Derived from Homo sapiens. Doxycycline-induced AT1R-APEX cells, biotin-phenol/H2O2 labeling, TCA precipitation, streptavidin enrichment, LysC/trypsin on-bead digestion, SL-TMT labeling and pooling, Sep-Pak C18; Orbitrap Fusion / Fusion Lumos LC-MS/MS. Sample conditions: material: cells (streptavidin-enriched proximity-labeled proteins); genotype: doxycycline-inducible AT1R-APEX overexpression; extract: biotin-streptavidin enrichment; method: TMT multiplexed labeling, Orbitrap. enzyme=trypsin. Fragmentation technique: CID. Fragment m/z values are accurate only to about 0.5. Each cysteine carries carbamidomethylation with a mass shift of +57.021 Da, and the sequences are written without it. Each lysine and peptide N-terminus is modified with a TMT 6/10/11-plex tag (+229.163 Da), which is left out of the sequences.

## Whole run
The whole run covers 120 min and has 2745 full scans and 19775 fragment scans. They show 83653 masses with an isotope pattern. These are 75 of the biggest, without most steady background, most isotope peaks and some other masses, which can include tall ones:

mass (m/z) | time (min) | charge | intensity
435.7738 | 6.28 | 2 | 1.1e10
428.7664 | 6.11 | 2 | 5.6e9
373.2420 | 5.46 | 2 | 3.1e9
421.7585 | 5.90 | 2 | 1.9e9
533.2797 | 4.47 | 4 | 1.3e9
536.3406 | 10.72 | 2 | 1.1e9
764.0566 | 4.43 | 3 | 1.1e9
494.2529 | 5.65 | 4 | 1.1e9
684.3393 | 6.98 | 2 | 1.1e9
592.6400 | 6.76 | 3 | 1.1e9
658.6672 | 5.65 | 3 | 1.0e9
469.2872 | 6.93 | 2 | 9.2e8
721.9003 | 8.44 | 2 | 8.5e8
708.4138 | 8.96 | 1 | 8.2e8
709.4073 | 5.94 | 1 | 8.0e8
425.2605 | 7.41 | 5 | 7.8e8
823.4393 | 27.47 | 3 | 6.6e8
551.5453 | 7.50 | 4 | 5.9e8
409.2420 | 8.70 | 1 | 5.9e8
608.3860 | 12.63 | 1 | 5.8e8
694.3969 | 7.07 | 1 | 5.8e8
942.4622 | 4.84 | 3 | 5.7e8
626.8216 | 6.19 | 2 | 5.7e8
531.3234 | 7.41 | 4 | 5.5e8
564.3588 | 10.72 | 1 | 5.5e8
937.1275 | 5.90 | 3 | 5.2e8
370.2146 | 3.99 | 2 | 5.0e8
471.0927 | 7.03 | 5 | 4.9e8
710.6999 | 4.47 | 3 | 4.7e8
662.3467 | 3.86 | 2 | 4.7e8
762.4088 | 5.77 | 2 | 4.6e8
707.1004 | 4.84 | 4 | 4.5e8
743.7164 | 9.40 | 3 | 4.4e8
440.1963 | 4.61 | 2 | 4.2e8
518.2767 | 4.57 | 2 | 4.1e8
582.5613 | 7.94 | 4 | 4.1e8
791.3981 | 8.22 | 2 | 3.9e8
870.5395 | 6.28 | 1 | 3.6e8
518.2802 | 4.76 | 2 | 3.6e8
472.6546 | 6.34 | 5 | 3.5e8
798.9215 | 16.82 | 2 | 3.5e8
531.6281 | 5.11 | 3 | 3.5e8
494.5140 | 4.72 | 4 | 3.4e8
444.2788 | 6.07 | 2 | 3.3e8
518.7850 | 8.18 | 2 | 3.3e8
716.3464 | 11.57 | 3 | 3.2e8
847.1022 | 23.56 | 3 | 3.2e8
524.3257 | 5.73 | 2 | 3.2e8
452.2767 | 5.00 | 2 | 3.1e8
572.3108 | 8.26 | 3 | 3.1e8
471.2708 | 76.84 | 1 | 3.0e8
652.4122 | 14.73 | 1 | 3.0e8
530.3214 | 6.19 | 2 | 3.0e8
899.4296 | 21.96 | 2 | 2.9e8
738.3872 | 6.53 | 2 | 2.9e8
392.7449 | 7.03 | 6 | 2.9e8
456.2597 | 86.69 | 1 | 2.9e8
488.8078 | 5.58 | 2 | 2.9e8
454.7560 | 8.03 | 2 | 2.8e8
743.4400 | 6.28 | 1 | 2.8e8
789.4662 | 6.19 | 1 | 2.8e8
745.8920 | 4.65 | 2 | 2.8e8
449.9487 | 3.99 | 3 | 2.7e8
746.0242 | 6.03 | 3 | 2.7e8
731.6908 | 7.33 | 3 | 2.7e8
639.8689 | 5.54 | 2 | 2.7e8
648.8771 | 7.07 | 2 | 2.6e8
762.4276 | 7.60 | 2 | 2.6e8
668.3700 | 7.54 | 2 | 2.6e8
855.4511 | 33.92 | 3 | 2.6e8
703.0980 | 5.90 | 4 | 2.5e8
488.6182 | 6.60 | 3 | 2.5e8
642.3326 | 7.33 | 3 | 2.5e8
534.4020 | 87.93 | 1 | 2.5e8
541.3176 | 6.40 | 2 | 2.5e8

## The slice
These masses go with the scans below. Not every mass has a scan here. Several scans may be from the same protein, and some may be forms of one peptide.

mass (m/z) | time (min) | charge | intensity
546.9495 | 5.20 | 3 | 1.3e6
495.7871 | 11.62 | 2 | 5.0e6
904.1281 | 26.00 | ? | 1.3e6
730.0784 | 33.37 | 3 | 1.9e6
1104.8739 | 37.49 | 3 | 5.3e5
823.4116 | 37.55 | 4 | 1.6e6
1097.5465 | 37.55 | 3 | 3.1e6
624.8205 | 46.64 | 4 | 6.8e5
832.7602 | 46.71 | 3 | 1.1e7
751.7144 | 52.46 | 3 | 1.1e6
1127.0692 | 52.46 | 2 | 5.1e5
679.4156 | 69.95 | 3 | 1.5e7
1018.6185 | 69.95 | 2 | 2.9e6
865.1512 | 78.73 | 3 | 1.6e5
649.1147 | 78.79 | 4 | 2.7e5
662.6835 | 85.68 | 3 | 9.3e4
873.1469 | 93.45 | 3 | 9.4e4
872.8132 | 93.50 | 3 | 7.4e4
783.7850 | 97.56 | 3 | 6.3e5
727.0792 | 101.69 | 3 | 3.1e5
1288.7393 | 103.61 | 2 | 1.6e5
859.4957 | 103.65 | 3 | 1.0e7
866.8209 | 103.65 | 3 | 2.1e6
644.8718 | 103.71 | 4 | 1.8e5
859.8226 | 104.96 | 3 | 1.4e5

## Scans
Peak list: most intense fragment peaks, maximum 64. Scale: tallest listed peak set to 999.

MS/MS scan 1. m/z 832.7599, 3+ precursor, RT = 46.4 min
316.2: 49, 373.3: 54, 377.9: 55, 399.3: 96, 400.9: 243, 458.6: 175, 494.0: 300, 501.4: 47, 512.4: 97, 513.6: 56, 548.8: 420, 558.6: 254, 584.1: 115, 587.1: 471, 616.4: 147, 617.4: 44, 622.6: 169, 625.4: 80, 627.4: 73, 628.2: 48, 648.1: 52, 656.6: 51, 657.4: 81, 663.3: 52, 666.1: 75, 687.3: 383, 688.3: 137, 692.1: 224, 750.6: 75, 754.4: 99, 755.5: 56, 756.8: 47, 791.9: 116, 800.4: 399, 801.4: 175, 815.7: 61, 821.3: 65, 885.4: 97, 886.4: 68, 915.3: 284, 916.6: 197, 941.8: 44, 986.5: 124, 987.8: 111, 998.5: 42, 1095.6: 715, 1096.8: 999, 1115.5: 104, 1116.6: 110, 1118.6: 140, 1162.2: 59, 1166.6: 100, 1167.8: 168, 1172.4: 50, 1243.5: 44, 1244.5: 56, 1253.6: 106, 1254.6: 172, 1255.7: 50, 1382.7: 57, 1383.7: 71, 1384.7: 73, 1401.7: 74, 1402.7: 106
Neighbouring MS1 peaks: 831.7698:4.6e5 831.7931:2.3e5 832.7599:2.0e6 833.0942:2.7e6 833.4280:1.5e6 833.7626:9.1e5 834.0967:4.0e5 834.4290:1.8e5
Possible peptides:
  EAADAIDAEGASAPLMELLHSR, 99%
Source protein: Junction plakoglobin (JUP, P14923)
Annotated peaks: y6(2+) at 377.9; y3 at 399.3; b6(2+) at 400.9; b8(2+) at 494.0; b3 at 501.4; y4 at 512.4; y9(2+) at 548.8; b10(2+) at 587.1; b4 at 616.4; b4 iso1 at 617.4; b11(2+) at 622.6; y5 at 625.4; y11(2+) at 627.4; b5 at 687.3; b5 iso1 at 688.3; y6 at 754.4; y6 iso1 at 755.5; y15(2+) at 791.9; b6 at 800.4; b6 iso1 at 801.4; y7 at 885.4; y7 iso1 at 886.4; b7 at 915.3; b8 at 986.5; y9 at 1095.6; b9 at 1115.5; y10 at 1166.6; b11 at 1243.5; y11 at 1253.6; b13-H2O at 1383.7; b13-H2O iso1 at 1384.7; b13 at 1401.7

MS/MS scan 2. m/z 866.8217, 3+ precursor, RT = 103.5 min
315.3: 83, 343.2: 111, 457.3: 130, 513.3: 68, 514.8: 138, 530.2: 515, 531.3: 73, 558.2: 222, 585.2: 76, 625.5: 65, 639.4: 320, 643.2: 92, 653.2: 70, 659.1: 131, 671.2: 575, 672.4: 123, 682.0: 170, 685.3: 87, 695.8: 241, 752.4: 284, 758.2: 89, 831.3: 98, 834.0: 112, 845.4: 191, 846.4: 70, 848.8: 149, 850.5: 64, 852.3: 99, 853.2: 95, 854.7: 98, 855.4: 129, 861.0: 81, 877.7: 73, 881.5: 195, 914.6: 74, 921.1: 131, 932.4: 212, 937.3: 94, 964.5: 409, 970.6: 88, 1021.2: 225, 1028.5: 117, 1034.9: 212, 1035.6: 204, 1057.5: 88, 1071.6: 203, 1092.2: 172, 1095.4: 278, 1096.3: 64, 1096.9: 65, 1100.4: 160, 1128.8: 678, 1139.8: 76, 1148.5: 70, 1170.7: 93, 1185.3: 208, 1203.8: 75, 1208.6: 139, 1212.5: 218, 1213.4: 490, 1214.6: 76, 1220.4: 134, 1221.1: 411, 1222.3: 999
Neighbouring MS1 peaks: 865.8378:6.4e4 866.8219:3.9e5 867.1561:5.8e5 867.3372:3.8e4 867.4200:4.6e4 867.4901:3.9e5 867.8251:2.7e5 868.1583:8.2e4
Possible peptides: not identified

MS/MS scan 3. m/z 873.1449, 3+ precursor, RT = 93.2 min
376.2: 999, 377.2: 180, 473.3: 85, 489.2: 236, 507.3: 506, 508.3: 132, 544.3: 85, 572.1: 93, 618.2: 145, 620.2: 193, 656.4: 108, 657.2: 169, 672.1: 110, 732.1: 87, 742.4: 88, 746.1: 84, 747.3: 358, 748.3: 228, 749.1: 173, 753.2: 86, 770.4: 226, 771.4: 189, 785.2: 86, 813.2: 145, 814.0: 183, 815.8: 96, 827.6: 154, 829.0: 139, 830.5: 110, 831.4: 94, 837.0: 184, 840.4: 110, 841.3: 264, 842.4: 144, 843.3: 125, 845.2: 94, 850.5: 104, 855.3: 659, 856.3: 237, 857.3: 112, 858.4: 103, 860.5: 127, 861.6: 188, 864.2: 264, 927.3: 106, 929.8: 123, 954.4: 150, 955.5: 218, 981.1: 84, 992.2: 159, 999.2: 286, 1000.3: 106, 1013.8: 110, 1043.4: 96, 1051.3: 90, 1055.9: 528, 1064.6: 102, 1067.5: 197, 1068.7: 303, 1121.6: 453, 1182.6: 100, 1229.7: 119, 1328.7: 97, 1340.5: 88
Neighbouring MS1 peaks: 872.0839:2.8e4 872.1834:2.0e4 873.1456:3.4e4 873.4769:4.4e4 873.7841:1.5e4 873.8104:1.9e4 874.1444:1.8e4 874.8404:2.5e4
Possible peptides:
  NEALIALLN(deam)EGEELEELMK, 65%
Source protein: Plastin-1 (PLS1, Q14651), if the peptide is right
Annotated peaks: y1 at 376.2; y1 iso1 at 377.2; y2 at 507.3; y2 iso1 at 508.3; y3 at 620.2; b10(2+) at 656.4; b4 at 657.2; b5-NH3 at 753.2; b5 at 770.4; b13(2+) at 814.0; b6 at 841.3; b6 iso1 at 842.4; b7 at 954.4; y15(2+) at 981.1; b17(2+) at 1055.9; b8 at 1067.5; b18(2+) at 1121.6; b9 at 1182.6

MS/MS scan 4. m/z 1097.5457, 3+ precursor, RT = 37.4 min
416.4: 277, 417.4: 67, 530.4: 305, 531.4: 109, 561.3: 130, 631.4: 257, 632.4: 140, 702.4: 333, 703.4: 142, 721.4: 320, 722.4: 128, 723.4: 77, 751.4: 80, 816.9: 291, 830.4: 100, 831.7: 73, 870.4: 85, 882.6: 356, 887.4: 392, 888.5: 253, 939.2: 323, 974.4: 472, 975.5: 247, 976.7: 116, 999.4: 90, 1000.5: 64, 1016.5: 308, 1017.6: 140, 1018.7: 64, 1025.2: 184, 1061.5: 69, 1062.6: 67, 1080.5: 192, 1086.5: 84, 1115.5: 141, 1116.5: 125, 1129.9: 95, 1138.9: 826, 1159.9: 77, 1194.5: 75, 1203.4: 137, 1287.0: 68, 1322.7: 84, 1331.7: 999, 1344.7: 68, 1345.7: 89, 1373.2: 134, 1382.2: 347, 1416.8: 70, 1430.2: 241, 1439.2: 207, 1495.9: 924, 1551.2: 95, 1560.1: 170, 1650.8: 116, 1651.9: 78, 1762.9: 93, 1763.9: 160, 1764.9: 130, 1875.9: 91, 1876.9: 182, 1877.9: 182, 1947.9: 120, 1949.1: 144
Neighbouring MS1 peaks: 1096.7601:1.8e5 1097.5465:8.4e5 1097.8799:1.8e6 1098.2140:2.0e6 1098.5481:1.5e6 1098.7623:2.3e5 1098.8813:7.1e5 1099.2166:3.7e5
Possible peptides:
  EAMCPGVSGEDSSLLLATQVEGQATNLQR, 99%
Source protein: Junction plakoglobin (JUP, P14923)
Annotated peaks: y3 at 416.4; y3 iso1 at 417.4; y4 at 530.4; y4 iso1 at 531.4; b3 at 561.3; y5 at 631.4; y5 iso1 at 632.4; y6 at 702.4; y6 iso1 at 703.4; b4 at 721.4; b4 iso1 at 722.4; y7 at 830.4; y8-NH3 at 870.4; y8 at 887.4; y8 iso1 at 888.5; b7 or b17(2+) at 974.4; y9-NH3 at 999.4; y9-NH3 iso1 at 1000.5; y9 at 1016.5; y9 iso1 at 1017.6; b8 at 1061.5; y10 or y21(2+) at 1115.5; b15 at 1762.9; b16 at 1875.9

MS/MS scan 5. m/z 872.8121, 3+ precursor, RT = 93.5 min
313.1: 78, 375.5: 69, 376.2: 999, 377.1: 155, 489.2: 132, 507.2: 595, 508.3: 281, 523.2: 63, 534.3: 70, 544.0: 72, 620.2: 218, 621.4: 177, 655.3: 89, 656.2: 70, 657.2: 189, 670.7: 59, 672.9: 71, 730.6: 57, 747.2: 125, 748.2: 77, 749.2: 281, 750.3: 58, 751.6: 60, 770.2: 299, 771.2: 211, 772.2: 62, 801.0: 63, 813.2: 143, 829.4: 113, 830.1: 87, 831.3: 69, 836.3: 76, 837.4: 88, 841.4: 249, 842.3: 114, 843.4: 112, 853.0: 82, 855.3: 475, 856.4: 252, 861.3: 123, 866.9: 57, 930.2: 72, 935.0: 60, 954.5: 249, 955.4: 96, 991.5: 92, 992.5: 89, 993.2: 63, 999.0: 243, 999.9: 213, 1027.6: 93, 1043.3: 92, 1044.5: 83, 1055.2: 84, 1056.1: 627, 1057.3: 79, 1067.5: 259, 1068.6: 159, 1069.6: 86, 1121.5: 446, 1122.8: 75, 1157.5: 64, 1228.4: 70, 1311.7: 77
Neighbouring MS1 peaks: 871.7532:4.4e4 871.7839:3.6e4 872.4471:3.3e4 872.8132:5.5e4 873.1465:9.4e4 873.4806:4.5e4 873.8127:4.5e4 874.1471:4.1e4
Possible peptides:
  NEALIALLNEGEELEELMK, 99%
Source protein: Plastin-1 (PLS1, Q14651)
Annotated peaks: y1 at 376.2; y1 iso1 at 377.1; y2-H2O at 489.2; y2 at 507.2; b3 at 544.0; y3 at 620.2; b4 at 657.2; y4 at 749.2; y4 iso1 at 750.3; b5 at 770.2; b13(2+) or a6 at 813.2; b6 at 841.4; b6 iso1 at 842.3; precursor-H2O(3+) at 866.9; b7 at 954.5; b7 iso1 at 955.4; y6 at 991.5; b16(2+) at 999.0; b17(2+) at 1055.2; b8 at 1067.5; b8 iso1 at 1068.6; b18(2+) at 1121.5

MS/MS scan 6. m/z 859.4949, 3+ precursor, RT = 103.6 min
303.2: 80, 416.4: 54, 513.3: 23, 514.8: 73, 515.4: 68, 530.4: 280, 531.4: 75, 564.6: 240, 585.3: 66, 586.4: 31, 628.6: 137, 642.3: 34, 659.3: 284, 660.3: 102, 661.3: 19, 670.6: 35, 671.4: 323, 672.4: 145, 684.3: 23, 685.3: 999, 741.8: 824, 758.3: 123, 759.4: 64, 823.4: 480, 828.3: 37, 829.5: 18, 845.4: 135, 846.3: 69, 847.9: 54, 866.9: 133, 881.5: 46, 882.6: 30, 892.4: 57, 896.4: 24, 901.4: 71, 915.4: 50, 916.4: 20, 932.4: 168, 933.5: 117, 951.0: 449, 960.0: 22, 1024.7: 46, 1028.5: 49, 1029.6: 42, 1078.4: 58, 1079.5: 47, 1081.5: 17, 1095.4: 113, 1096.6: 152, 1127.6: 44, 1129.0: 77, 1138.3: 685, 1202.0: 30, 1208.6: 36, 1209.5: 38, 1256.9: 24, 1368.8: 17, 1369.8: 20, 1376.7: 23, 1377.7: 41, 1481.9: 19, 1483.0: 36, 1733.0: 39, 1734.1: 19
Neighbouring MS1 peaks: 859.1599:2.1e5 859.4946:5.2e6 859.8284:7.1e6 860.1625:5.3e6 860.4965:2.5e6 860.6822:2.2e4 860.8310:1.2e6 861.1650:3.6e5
Possible peptides:
  LNTIPLFVQLLYSSVENIQR, 99%
Source protein: Junction plakoglobin (JUP, P14923)
Annotated peaks: y2 at 303.2; y4-NH3 at 513.3; y4 or a3 at 530.4; b8(2+) at 564.6; b9(2+) at 628.6; y5-NH3 at 642.3; y5 at 659.3; y5 iso1 at 660.3; b4 at 671.4; b4 iso1 at 672.4; b10(2+) at 685.3; b11(2+) at 741.8; y6 at 758.3; y6 iso1 at 759.4; b12(2+) at 823.4; y7-NH3 at 828.3; y7-NH3 iso1 at 829.5; y7 at 845.4; y7 iso1 at 846.3; b13(2+) at 866.9; b6 at 881.5; b6 iso1 at 882.6; y8-NH3 at 915.4; y8-NH3 iso1 at 916.4; y8 at 932.4; y8 iso1 at 933.5; b15-H2O(2+) at 951.0; b15(2+) at 960.0; b7 at 1028.5; y9 at 1095.4; b8 at 1127.6; y10 at 1208.6; b10 at 1368.8; b11 at 1481.9

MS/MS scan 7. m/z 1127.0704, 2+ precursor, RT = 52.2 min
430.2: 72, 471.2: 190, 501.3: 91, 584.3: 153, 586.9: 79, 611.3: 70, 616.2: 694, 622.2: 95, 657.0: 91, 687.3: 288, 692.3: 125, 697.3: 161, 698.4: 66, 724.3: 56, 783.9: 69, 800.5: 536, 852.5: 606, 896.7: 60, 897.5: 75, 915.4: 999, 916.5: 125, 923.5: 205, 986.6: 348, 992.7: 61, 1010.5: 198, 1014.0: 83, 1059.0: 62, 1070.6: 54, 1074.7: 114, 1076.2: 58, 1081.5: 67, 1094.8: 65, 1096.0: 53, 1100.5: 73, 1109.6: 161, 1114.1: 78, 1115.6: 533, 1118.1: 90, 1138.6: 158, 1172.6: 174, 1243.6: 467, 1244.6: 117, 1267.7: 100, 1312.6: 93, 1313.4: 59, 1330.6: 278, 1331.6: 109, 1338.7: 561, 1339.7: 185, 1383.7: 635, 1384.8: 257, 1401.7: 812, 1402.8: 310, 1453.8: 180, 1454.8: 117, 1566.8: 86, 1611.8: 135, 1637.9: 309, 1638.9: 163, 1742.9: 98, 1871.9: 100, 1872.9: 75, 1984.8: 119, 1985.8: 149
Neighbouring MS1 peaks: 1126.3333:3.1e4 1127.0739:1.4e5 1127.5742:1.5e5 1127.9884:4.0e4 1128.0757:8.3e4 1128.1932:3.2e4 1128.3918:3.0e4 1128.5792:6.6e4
Relative to scan 1, the neutral mass is about 243.13 Da lighter. Recurring here: scan 1's b4, b5, b6, b7, b8, b9, b11 and b13. Shifted by that mass: scan 1's y9 to 852.5 (y7 here), y10 to 923.5 (y8 here), y11 to 1010.5 (y9 here).
Possible peptides:
  EAADAIDAEGASAPLMELLH, 99%
Source protein: Junction plakoglobin (JUP, P14923)
Annotated peaks: b2 at 430.2; b3 at 501.3; b4 at 616.2; b5 at 687.3; y15(2+) at 783.9; b6 at 800.5; y7 at 852.5; b7-H2O at 897.5; b7 at 915.4; b7 iso1 at 916.5; y8 at 923.5; b8 at 986.6; y9 at 1010.5; y10 at 1081.5; b9 at 1115.6; precursor-H2O(2+) at 1118.1; y11 at 1138.6; b10 at 1172.6; b11 at 1243.6; b11 iso1 at 1244.6; y12 at 1267.7; b12-H2O at 1312.6; b12 at 1330.6; b12 iso1 at 1331.6; y13 at 1338.7; y13 iso1 at 1339.7; b13-H2O at 1383.7; b13-H2O iso1 at 1384.8; b13 at 1401.7; b13 iso1 at 1402.8; y14 at 1453.8; y14 iso1 at 1454.8; y15 at 1566.8; b15 at 1611.8; y16 at 1637.9; y16 iso1 at 1638.9; b16 at 1742.9; b17 at 1871.9; b17 iso1 at 1872.9

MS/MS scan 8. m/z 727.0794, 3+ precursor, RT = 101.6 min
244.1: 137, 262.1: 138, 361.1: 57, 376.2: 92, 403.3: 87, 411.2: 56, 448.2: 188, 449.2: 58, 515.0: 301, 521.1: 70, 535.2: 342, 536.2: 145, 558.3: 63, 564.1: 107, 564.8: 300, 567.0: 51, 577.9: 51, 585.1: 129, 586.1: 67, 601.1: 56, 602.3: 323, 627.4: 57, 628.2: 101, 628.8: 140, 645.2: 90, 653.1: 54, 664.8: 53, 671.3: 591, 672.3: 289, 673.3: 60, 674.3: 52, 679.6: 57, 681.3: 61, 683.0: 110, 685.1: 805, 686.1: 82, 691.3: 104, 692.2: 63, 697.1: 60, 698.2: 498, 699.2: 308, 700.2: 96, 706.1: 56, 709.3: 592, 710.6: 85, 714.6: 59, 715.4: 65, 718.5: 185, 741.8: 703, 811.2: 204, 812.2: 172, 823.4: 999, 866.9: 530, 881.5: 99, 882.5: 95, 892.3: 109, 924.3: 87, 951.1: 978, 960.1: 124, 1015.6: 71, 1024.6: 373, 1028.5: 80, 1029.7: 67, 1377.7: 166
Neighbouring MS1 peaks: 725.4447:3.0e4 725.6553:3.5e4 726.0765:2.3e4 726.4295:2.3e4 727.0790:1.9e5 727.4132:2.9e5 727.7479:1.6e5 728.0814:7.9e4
Against scan 6, this peptide measures about 397.25 Da lighter. Recurring here: that scan's b7, b8(2+), b9(2+), b10(2+), b11(2+), b12(2+), b13(2+) and b15(2+). Moved by the same mass: scan 6's y5 to 262.1 (y2 here), y6 to 361.1 (y3 here), y7 to 448.2 (y4 here), y8 to 535.2 (y5 here), y9 to 698.2 (y6 here).
Possible peptides:
  LNTIPLFVQLLYSSVEN, 99%
Source protein: Junction plakoglobin (JUP, P14923)
Annotated peaks: y2-H2O at 244.1; y2 at 262.1; y3 at 361.1; y4 at 448.2; y4 iso1 at 449.2; b7(2+) at 515.0; y5 at 535.2; y5 iso1 at 536.2; b3 at 558.3; b8(2+) at 564.8; b9(2+) at 628.8; b4 at 671.3; b4 iso1 at 672.3; y6-NH3 at 681.3; b10(2+) at 685.1; y6 at 698.2; b11(2+) at 741.8; y7 at 811.2; b12(2+) at 823.4; b13(2+) at 866.9; b6 at 881.5; y8 at 924.3; b15(2+) at 960.1; b16(2+) at 1024.6; b7 at 1028.5; b7 iso1 at 1029.7

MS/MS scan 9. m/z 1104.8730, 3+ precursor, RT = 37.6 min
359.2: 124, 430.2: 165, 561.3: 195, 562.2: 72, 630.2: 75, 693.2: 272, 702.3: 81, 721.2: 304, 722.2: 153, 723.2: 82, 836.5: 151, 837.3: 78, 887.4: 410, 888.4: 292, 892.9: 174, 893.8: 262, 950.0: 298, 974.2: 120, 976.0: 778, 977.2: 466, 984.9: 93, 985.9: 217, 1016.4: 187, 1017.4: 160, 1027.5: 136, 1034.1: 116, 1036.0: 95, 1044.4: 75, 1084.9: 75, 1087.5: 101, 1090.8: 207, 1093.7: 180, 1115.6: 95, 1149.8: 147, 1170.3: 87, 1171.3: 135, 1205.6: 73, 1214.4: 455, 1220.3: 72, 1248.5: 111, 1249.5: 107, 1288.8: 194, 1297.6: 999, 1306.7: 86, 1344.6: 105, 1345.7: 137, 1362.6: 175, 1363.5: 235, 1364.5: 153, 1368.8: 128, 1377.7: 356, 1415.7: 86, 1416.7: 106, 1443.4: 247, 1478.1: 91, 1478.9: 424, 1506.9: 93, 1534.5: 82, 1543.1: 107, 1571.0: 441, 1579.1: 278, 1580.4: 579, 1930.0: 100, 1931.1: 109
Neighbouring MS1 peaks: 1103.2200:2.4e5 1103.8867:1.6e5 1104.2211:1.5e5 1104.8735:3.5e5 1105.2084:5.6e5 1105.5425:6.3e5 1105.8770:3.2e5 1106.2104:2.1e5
Possible peptides: unassigned

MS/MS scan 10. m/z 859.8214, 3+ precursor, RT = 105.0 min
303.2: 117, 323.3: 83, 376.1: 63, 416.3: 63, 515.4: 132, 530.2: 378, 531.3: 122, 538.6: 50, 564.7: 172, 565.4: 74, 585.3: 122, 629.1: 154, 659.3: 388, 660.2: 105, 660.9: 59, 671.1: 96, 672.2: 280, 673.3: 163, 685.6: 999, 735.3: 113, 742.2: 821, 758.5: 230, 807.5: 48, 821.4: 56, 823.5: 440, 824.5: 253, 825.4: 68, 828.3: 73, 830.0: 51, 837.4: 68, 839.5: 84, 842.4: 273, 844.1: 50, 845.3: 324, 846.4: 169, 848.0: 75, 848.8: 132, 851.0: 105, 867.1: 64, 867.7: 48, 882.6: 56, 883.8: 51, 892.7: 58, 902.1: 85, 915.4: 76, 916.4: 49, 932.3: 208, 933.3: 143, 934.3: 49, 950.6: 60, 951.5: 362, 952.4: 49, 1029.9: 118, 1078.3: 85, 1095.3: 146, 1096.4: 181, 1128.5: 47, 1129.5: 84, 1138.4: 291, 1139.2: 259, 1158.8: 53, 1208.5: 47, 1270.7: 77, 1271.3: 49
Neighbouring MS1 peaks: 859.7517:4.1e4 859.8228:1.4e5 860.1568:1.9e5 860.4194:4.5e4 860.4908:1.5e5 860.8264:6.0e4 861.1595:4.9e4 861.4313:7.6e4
Compared with scan 6, this peptide measures about 0.98 Da heavier. Recurring here: that scan's b13(2+), y2, y5, y6, y7, y8, y9 and y10.
Possible peptides:
  LN(deam)TIPLFVQLLYSSVENIQR, 90%
Source protein: Junction plakoglobin (JUP, P14923)
Annotated peaks: y2 at 303.2; y3 at 416.3; y4 at 530.2; y4 iso1 at 531.3; b8(2+) at 564.7; y5 at 659.3; y5 iso1 at 660.2; b4 at 672.2; b10(2+) at 685.6; b11(2+) at 742.2; y6 at 758.5; b12(2+) at 823.5; y7-NH3 at 828.3; y14-H2O(2+) at 839.5; y7 at 845.3; y7 iso1 at 846.4; y14(2+) at 848.8; b13(2+) at 867.1; y8-NH3 at 915.4; y8-NH3 iso1 at 916.4; y8 at 932.3; y8 iso1 at 933.3; y9-NH3 at 1078.3; y9 at 1095.3; b8 at 1128.5; b18(2+) at 1138.4; y10 at 1208.5

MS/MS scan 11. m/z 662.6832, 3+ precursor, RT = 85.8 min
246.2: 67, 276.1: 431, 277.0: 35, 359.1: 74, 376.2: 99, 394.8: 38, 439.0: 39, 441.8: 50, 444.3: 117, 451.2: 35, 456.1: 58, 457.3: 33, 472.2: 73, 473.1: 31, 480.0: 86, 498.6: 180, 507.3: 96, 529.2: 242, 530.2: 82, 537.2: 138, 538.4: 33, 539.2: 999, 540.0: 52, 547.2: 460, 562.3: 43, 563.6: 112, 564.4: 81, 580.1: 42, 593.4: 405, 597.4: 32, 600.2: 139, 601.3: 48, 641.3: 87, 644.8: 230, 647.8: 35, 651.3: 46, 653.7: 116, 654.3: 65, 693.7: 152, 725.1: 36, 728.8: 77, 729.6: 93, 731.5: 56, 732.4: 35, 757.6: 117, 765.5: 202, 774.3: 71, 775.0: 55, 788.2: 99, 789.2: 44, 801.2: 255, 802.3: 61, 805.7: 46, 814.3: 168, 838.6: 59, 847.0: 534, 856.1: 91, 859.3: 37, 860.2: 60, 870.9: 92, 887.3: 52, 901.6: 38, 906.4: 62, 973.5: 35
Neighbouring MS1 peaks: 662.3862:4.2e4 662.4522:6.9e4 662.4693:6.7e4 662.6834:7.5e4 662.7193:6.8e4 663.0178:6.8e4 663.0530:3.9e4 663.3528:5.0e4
Possible peptides:
  LNLAFVANLFNTYPC, 90%
Source protein: Plastin-1 (PLS1, Q14651)
Annotated peaks: y2 at 276.1; y3 at 439.0; b6(2+) at 444.3; b7(2+) at 480.0; b8(2+) at 537.2; b9(2+) at 593.4; b4 at 641.3; y5 at 654.3; b12-H2O(2+) at 765.5; b12(2+) at 774.3; b5 at 788.2; b5 iso1 at 789.2; y6 at 801.2; y6 iso1 at 802.3; b13-H2O(2+) at 847.0; b13(2+) at 856.1; b6 at 887.3

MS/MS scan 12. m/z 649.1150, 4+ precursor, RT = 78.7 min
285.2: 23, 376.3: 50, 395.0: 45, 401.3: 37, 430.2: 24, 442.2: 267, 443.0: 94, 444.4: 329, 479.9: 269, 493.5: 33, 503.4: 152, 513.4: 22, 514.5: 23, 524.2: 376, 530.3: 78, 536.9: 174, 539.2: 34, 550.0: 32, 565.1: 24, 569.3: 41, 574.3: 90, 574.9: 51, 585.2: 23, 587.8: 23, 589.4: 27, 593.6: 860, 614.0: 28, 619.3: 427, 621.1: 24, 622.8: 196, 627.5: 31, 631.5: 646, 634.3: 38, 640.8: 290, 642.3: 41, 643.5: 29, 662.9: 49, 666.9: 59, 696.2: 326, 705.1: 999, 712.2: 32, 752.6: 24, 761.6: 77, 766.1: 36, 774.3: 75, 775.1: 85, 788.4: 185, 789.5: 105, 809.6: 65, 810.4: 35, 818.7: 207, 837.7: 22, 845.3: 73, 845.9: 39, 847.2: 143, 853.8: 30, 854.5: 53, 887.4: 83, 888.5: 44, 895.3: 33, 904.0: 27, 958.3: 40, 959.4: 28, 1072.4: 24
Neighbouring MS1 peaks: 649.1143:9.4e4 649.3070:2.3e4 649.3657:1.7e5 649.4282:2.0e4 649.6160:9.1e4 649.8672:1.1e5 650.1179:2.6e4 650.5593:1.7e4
Against scan 11, this peptide measures about 607.40 Da heavier. Shared peaks include that scan's b5, b6, b6(2+), b7(2+), b8(2+) and b9(2+).
Possible peptides:
  LNLAFVANLFNTYPCLHK, 99%
Source protein: Plastin-1 (PLS1, Q14651)
Annotated peaks: y1 at 376.3; y5(2+) at 442.2; b6(2+) at 444.4; b7(2+) at 479.9; y2 at 513.4; y6(2+) at 524.2; b8(2+) at 536.9; y7(2+) at 574.3; b9(2+) at 593.6; y8(2+) at 631.5; y9(2+) at 705.1; y10(2+) at 761.6; b5 at 788.4; b5 iso1 at 789.5; y11(2+) at 818.7; b13-H2O(2+) at 847.2; b6 at 887.4; b6 iso1 at 888.5

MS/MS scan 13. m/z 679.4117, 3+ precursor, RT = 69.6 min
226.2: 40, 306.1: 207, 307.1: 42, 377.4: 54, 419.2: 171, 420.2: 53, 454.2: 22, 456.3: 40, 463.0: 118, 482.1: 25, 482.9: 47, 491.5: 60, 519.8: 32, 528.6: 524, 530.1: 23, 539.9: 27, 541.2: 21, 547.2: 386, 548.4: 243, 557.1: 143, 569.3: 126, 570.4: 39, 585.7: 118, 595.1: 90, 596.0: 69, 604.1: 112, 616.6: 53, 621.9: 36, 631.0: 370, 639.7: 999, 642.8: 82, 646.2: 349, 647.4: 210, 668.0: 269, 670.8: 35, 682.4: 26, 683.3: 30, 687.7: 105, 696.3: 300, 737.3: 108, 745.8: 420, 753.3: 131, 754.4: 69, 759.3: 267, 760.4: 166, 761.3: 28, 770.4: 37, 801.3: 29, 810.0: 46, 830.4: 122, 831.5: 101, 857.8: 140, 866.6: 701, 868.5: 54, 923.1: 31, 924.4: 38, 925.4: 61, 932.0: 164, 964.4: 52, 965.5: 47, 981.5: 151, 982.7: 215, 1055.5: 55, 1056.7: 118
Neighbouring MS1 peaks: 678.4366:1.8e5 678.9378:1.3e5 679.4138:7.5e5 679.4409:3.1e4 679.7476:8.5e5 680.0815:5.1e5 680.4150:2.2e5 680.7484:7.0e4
Possible peptides:
  LIILANGGPQALVQIMR, 99%
Source protein: Junction plakoglobin (JUP, P14923)
Annotated peaks: y2 at 306.1; y3 at 419.2; y3 iso1 at 420.2; b2 at 456.3; y9(2+) at 528.6; y4 at 547.2; y10(2+) at 557.1; b3 at 569.3; b3 iso1 at 570.4; y11(2+) at 585.7; b10(2+) at 604.1; b11(2+) at 639.7; y12(2+) at 642.8; y5 at 646.2; b4 at 682.4; b12(2+) at 696.3; b13(2+) at 745.8; b5 at 753.3; b5 iso1 at 754.4; y6 at 759.3; y6 iso1 at 760.4; y7 at 830.4; b7 at 924.4; b16(2+) at 932.0; b8 at 981.5; y9 at 1055.5

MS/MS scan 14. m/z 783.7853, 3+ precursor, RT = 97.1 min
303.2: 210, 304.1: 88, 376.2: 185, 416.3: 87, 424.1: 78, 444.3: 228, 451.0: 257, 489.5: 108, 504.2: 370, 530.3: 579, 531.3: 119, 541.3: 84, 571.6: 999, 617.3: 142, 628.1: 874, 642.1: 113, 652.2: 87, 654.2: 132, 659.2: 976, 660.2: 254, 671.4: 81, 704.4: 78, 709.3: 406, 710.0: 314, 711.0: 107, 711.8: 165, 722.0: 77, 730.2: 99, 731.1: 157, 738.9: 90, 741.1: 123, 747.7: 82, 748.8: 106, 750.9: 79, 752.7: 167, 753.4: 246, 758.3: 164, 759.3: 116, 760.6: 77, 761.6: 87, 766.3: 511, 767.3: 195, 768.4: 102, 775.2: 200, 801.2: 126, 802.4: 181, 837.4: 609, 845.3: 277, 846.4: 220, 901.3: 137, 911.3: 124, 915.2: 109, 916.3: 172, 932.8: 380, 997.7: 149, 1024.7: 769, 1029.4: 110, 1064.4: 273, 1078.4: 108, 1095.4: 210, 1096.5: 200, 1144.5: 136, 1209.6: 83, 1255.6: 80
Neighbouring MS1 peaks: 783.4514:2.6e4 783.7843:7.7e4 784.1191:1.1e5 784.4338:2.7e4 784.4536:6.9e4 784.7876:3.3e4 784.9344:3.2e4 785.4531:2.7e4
Against scan 6, the neutral mass is about 227.13 Da lighter. The peaks in common include scan 6's y2, y5, y6, y7, y8 and y9. Moved by the same mass, divided by the ion's charge: that scan's b4 to 444.3 (b2 here), b11(2+) to 628.1 (b9(2+) here).
Possible peptides:
  TIPLFVQLLYSSVENIQR, 99%
Source protein: Junction plakoglobin (JUP, P14923)
Annotated peaks: y2 at 303.2; y3 or a2 at 416.3; b2 at 444.3; y4 at 530.3; y4 iso1 at 531.3; b3 at 541.3; b9(2+) at 628.1; y5 at 659.2; y5 iso1 at 660.2; b10(2+) at 709.3; y6 at 758.3; y13(2+) at 775.2; y7 at 845.3; y8 at 932.8; y9 at 1095.4

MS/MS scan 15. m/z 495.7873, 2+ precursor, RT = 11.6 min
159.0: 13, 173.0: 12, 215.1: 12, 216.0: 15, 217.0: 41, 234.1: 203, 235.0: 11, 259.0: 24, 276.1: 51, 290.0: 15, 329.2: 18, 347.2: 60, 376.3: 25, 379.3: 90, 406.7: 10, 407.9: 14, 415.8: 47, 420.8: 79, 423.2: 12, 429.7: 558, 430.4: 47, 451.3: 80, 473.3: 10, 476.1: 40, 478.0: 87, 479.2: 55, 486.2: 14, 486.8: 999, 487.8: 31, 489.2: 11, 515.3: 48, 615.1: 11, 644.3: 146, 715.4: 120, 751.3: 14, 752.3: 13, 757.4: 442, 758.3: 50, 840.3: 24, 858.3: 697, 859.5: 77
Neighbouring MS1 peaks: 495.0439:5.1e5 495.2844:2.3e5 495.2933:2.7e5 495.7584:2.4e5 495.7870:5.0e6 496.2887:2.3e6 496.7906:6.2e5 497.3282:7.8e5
Possible peptides:
  VSVELTN, 99%
Source protein: Junction plakoglobin (JUP, P14923)
Annotated peaks: y2-NH3 at 217.0; y2 at 234.1; y3 at 347.2; y4 at 476.1; precursor-H2O(2+) at 486.8; b3 at 515.3; b4 at 644.3; b5 at 757.4; b5 iso1 at 758.3; b6-H2O at 840.3; b6 at 858.3; b6 iso1 at 859.5

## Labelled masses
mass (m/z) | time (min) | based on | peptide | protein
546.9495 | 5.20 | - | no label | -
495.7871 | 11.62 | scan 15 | VSVELTN | JUP
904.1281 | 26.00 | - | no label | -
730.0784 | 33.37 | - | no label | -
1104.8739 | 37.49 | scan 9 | no label | -
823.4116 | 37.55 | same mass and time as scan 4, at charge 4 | EAMCPGVSGEDSSLLLATQVEGQATNLQR | JUP
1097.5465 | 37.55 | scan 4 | EAMCPGVSGEDSSLLLATQVEGQATNLQR | JUP
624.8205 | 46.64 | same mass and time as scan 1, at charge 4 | EAADAIDAEGASAPLMELLHSR | JUP
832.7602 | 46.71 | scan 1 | EAADAIDAEGASAPLMELLHSR | JUP
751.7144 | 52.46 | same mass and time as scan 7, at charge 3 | EAADAIDAEGASAPLMELLH | JUP
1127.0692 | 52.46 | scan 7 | EAADAIDAEGASAPLMELLH | JUP
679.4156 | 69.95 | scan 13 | LIILANGGPQALVQIMR | JUP
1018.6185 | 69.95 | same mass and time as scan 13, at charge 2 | LIILANGGPQALVQIMR | JUP
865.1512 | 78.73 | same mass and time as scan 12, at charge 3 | LNLAFVANLFNTYPCLHK | PLS1
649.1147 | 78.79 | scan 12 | LNLAFVANLFNTYPCLHK | PLS1
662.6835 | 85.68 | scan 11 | LNLAFVANLFNTYPC | PLS1
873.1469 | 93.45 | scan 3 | NEALIALLN(deam)EGEELEELMK (uncertain) | PLS1, if the peptide is right
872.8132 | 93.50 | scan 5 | NEALIALLNEGEELEELMK | PLS1
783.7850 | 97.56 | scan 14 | TIPLFVQLLYSSVENIQR | JUP
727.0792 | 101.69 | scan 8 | LNTIPLFVQLLYSSVEN | JUP
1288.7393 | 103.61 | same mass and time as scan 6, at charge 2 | LNTIPLFVQLLYSSVENIQR | JUP
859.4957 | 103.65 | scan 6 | LNTIPLFVQLLYSSVENIQR | JUP
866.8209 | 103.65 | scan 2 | no label | -
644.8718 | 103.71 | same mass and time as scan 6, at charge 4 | LNTIPLFVQLLYSSVENIQR | JUP
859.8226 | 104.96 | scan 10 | LN(deam)TIPLFVQLLYSSVENIQR | JUP

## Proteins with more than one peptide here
- Scans 1, 4, 6, 7, 8, 10, 13, 14 and 15: 8 peptides of Junction plakoglobin (JUP, P14923). These scans cover residues 87-115, 304-320, 583-602, 616-637 and 664-670 of its 745 residues.
- Scans 5, 11 and 12: 3 peptides of Plastin-1 (PLS1, Q14651). These scans cover residues 247-265 and 363-380 of its 629 residues. Scan 3 may belong here too.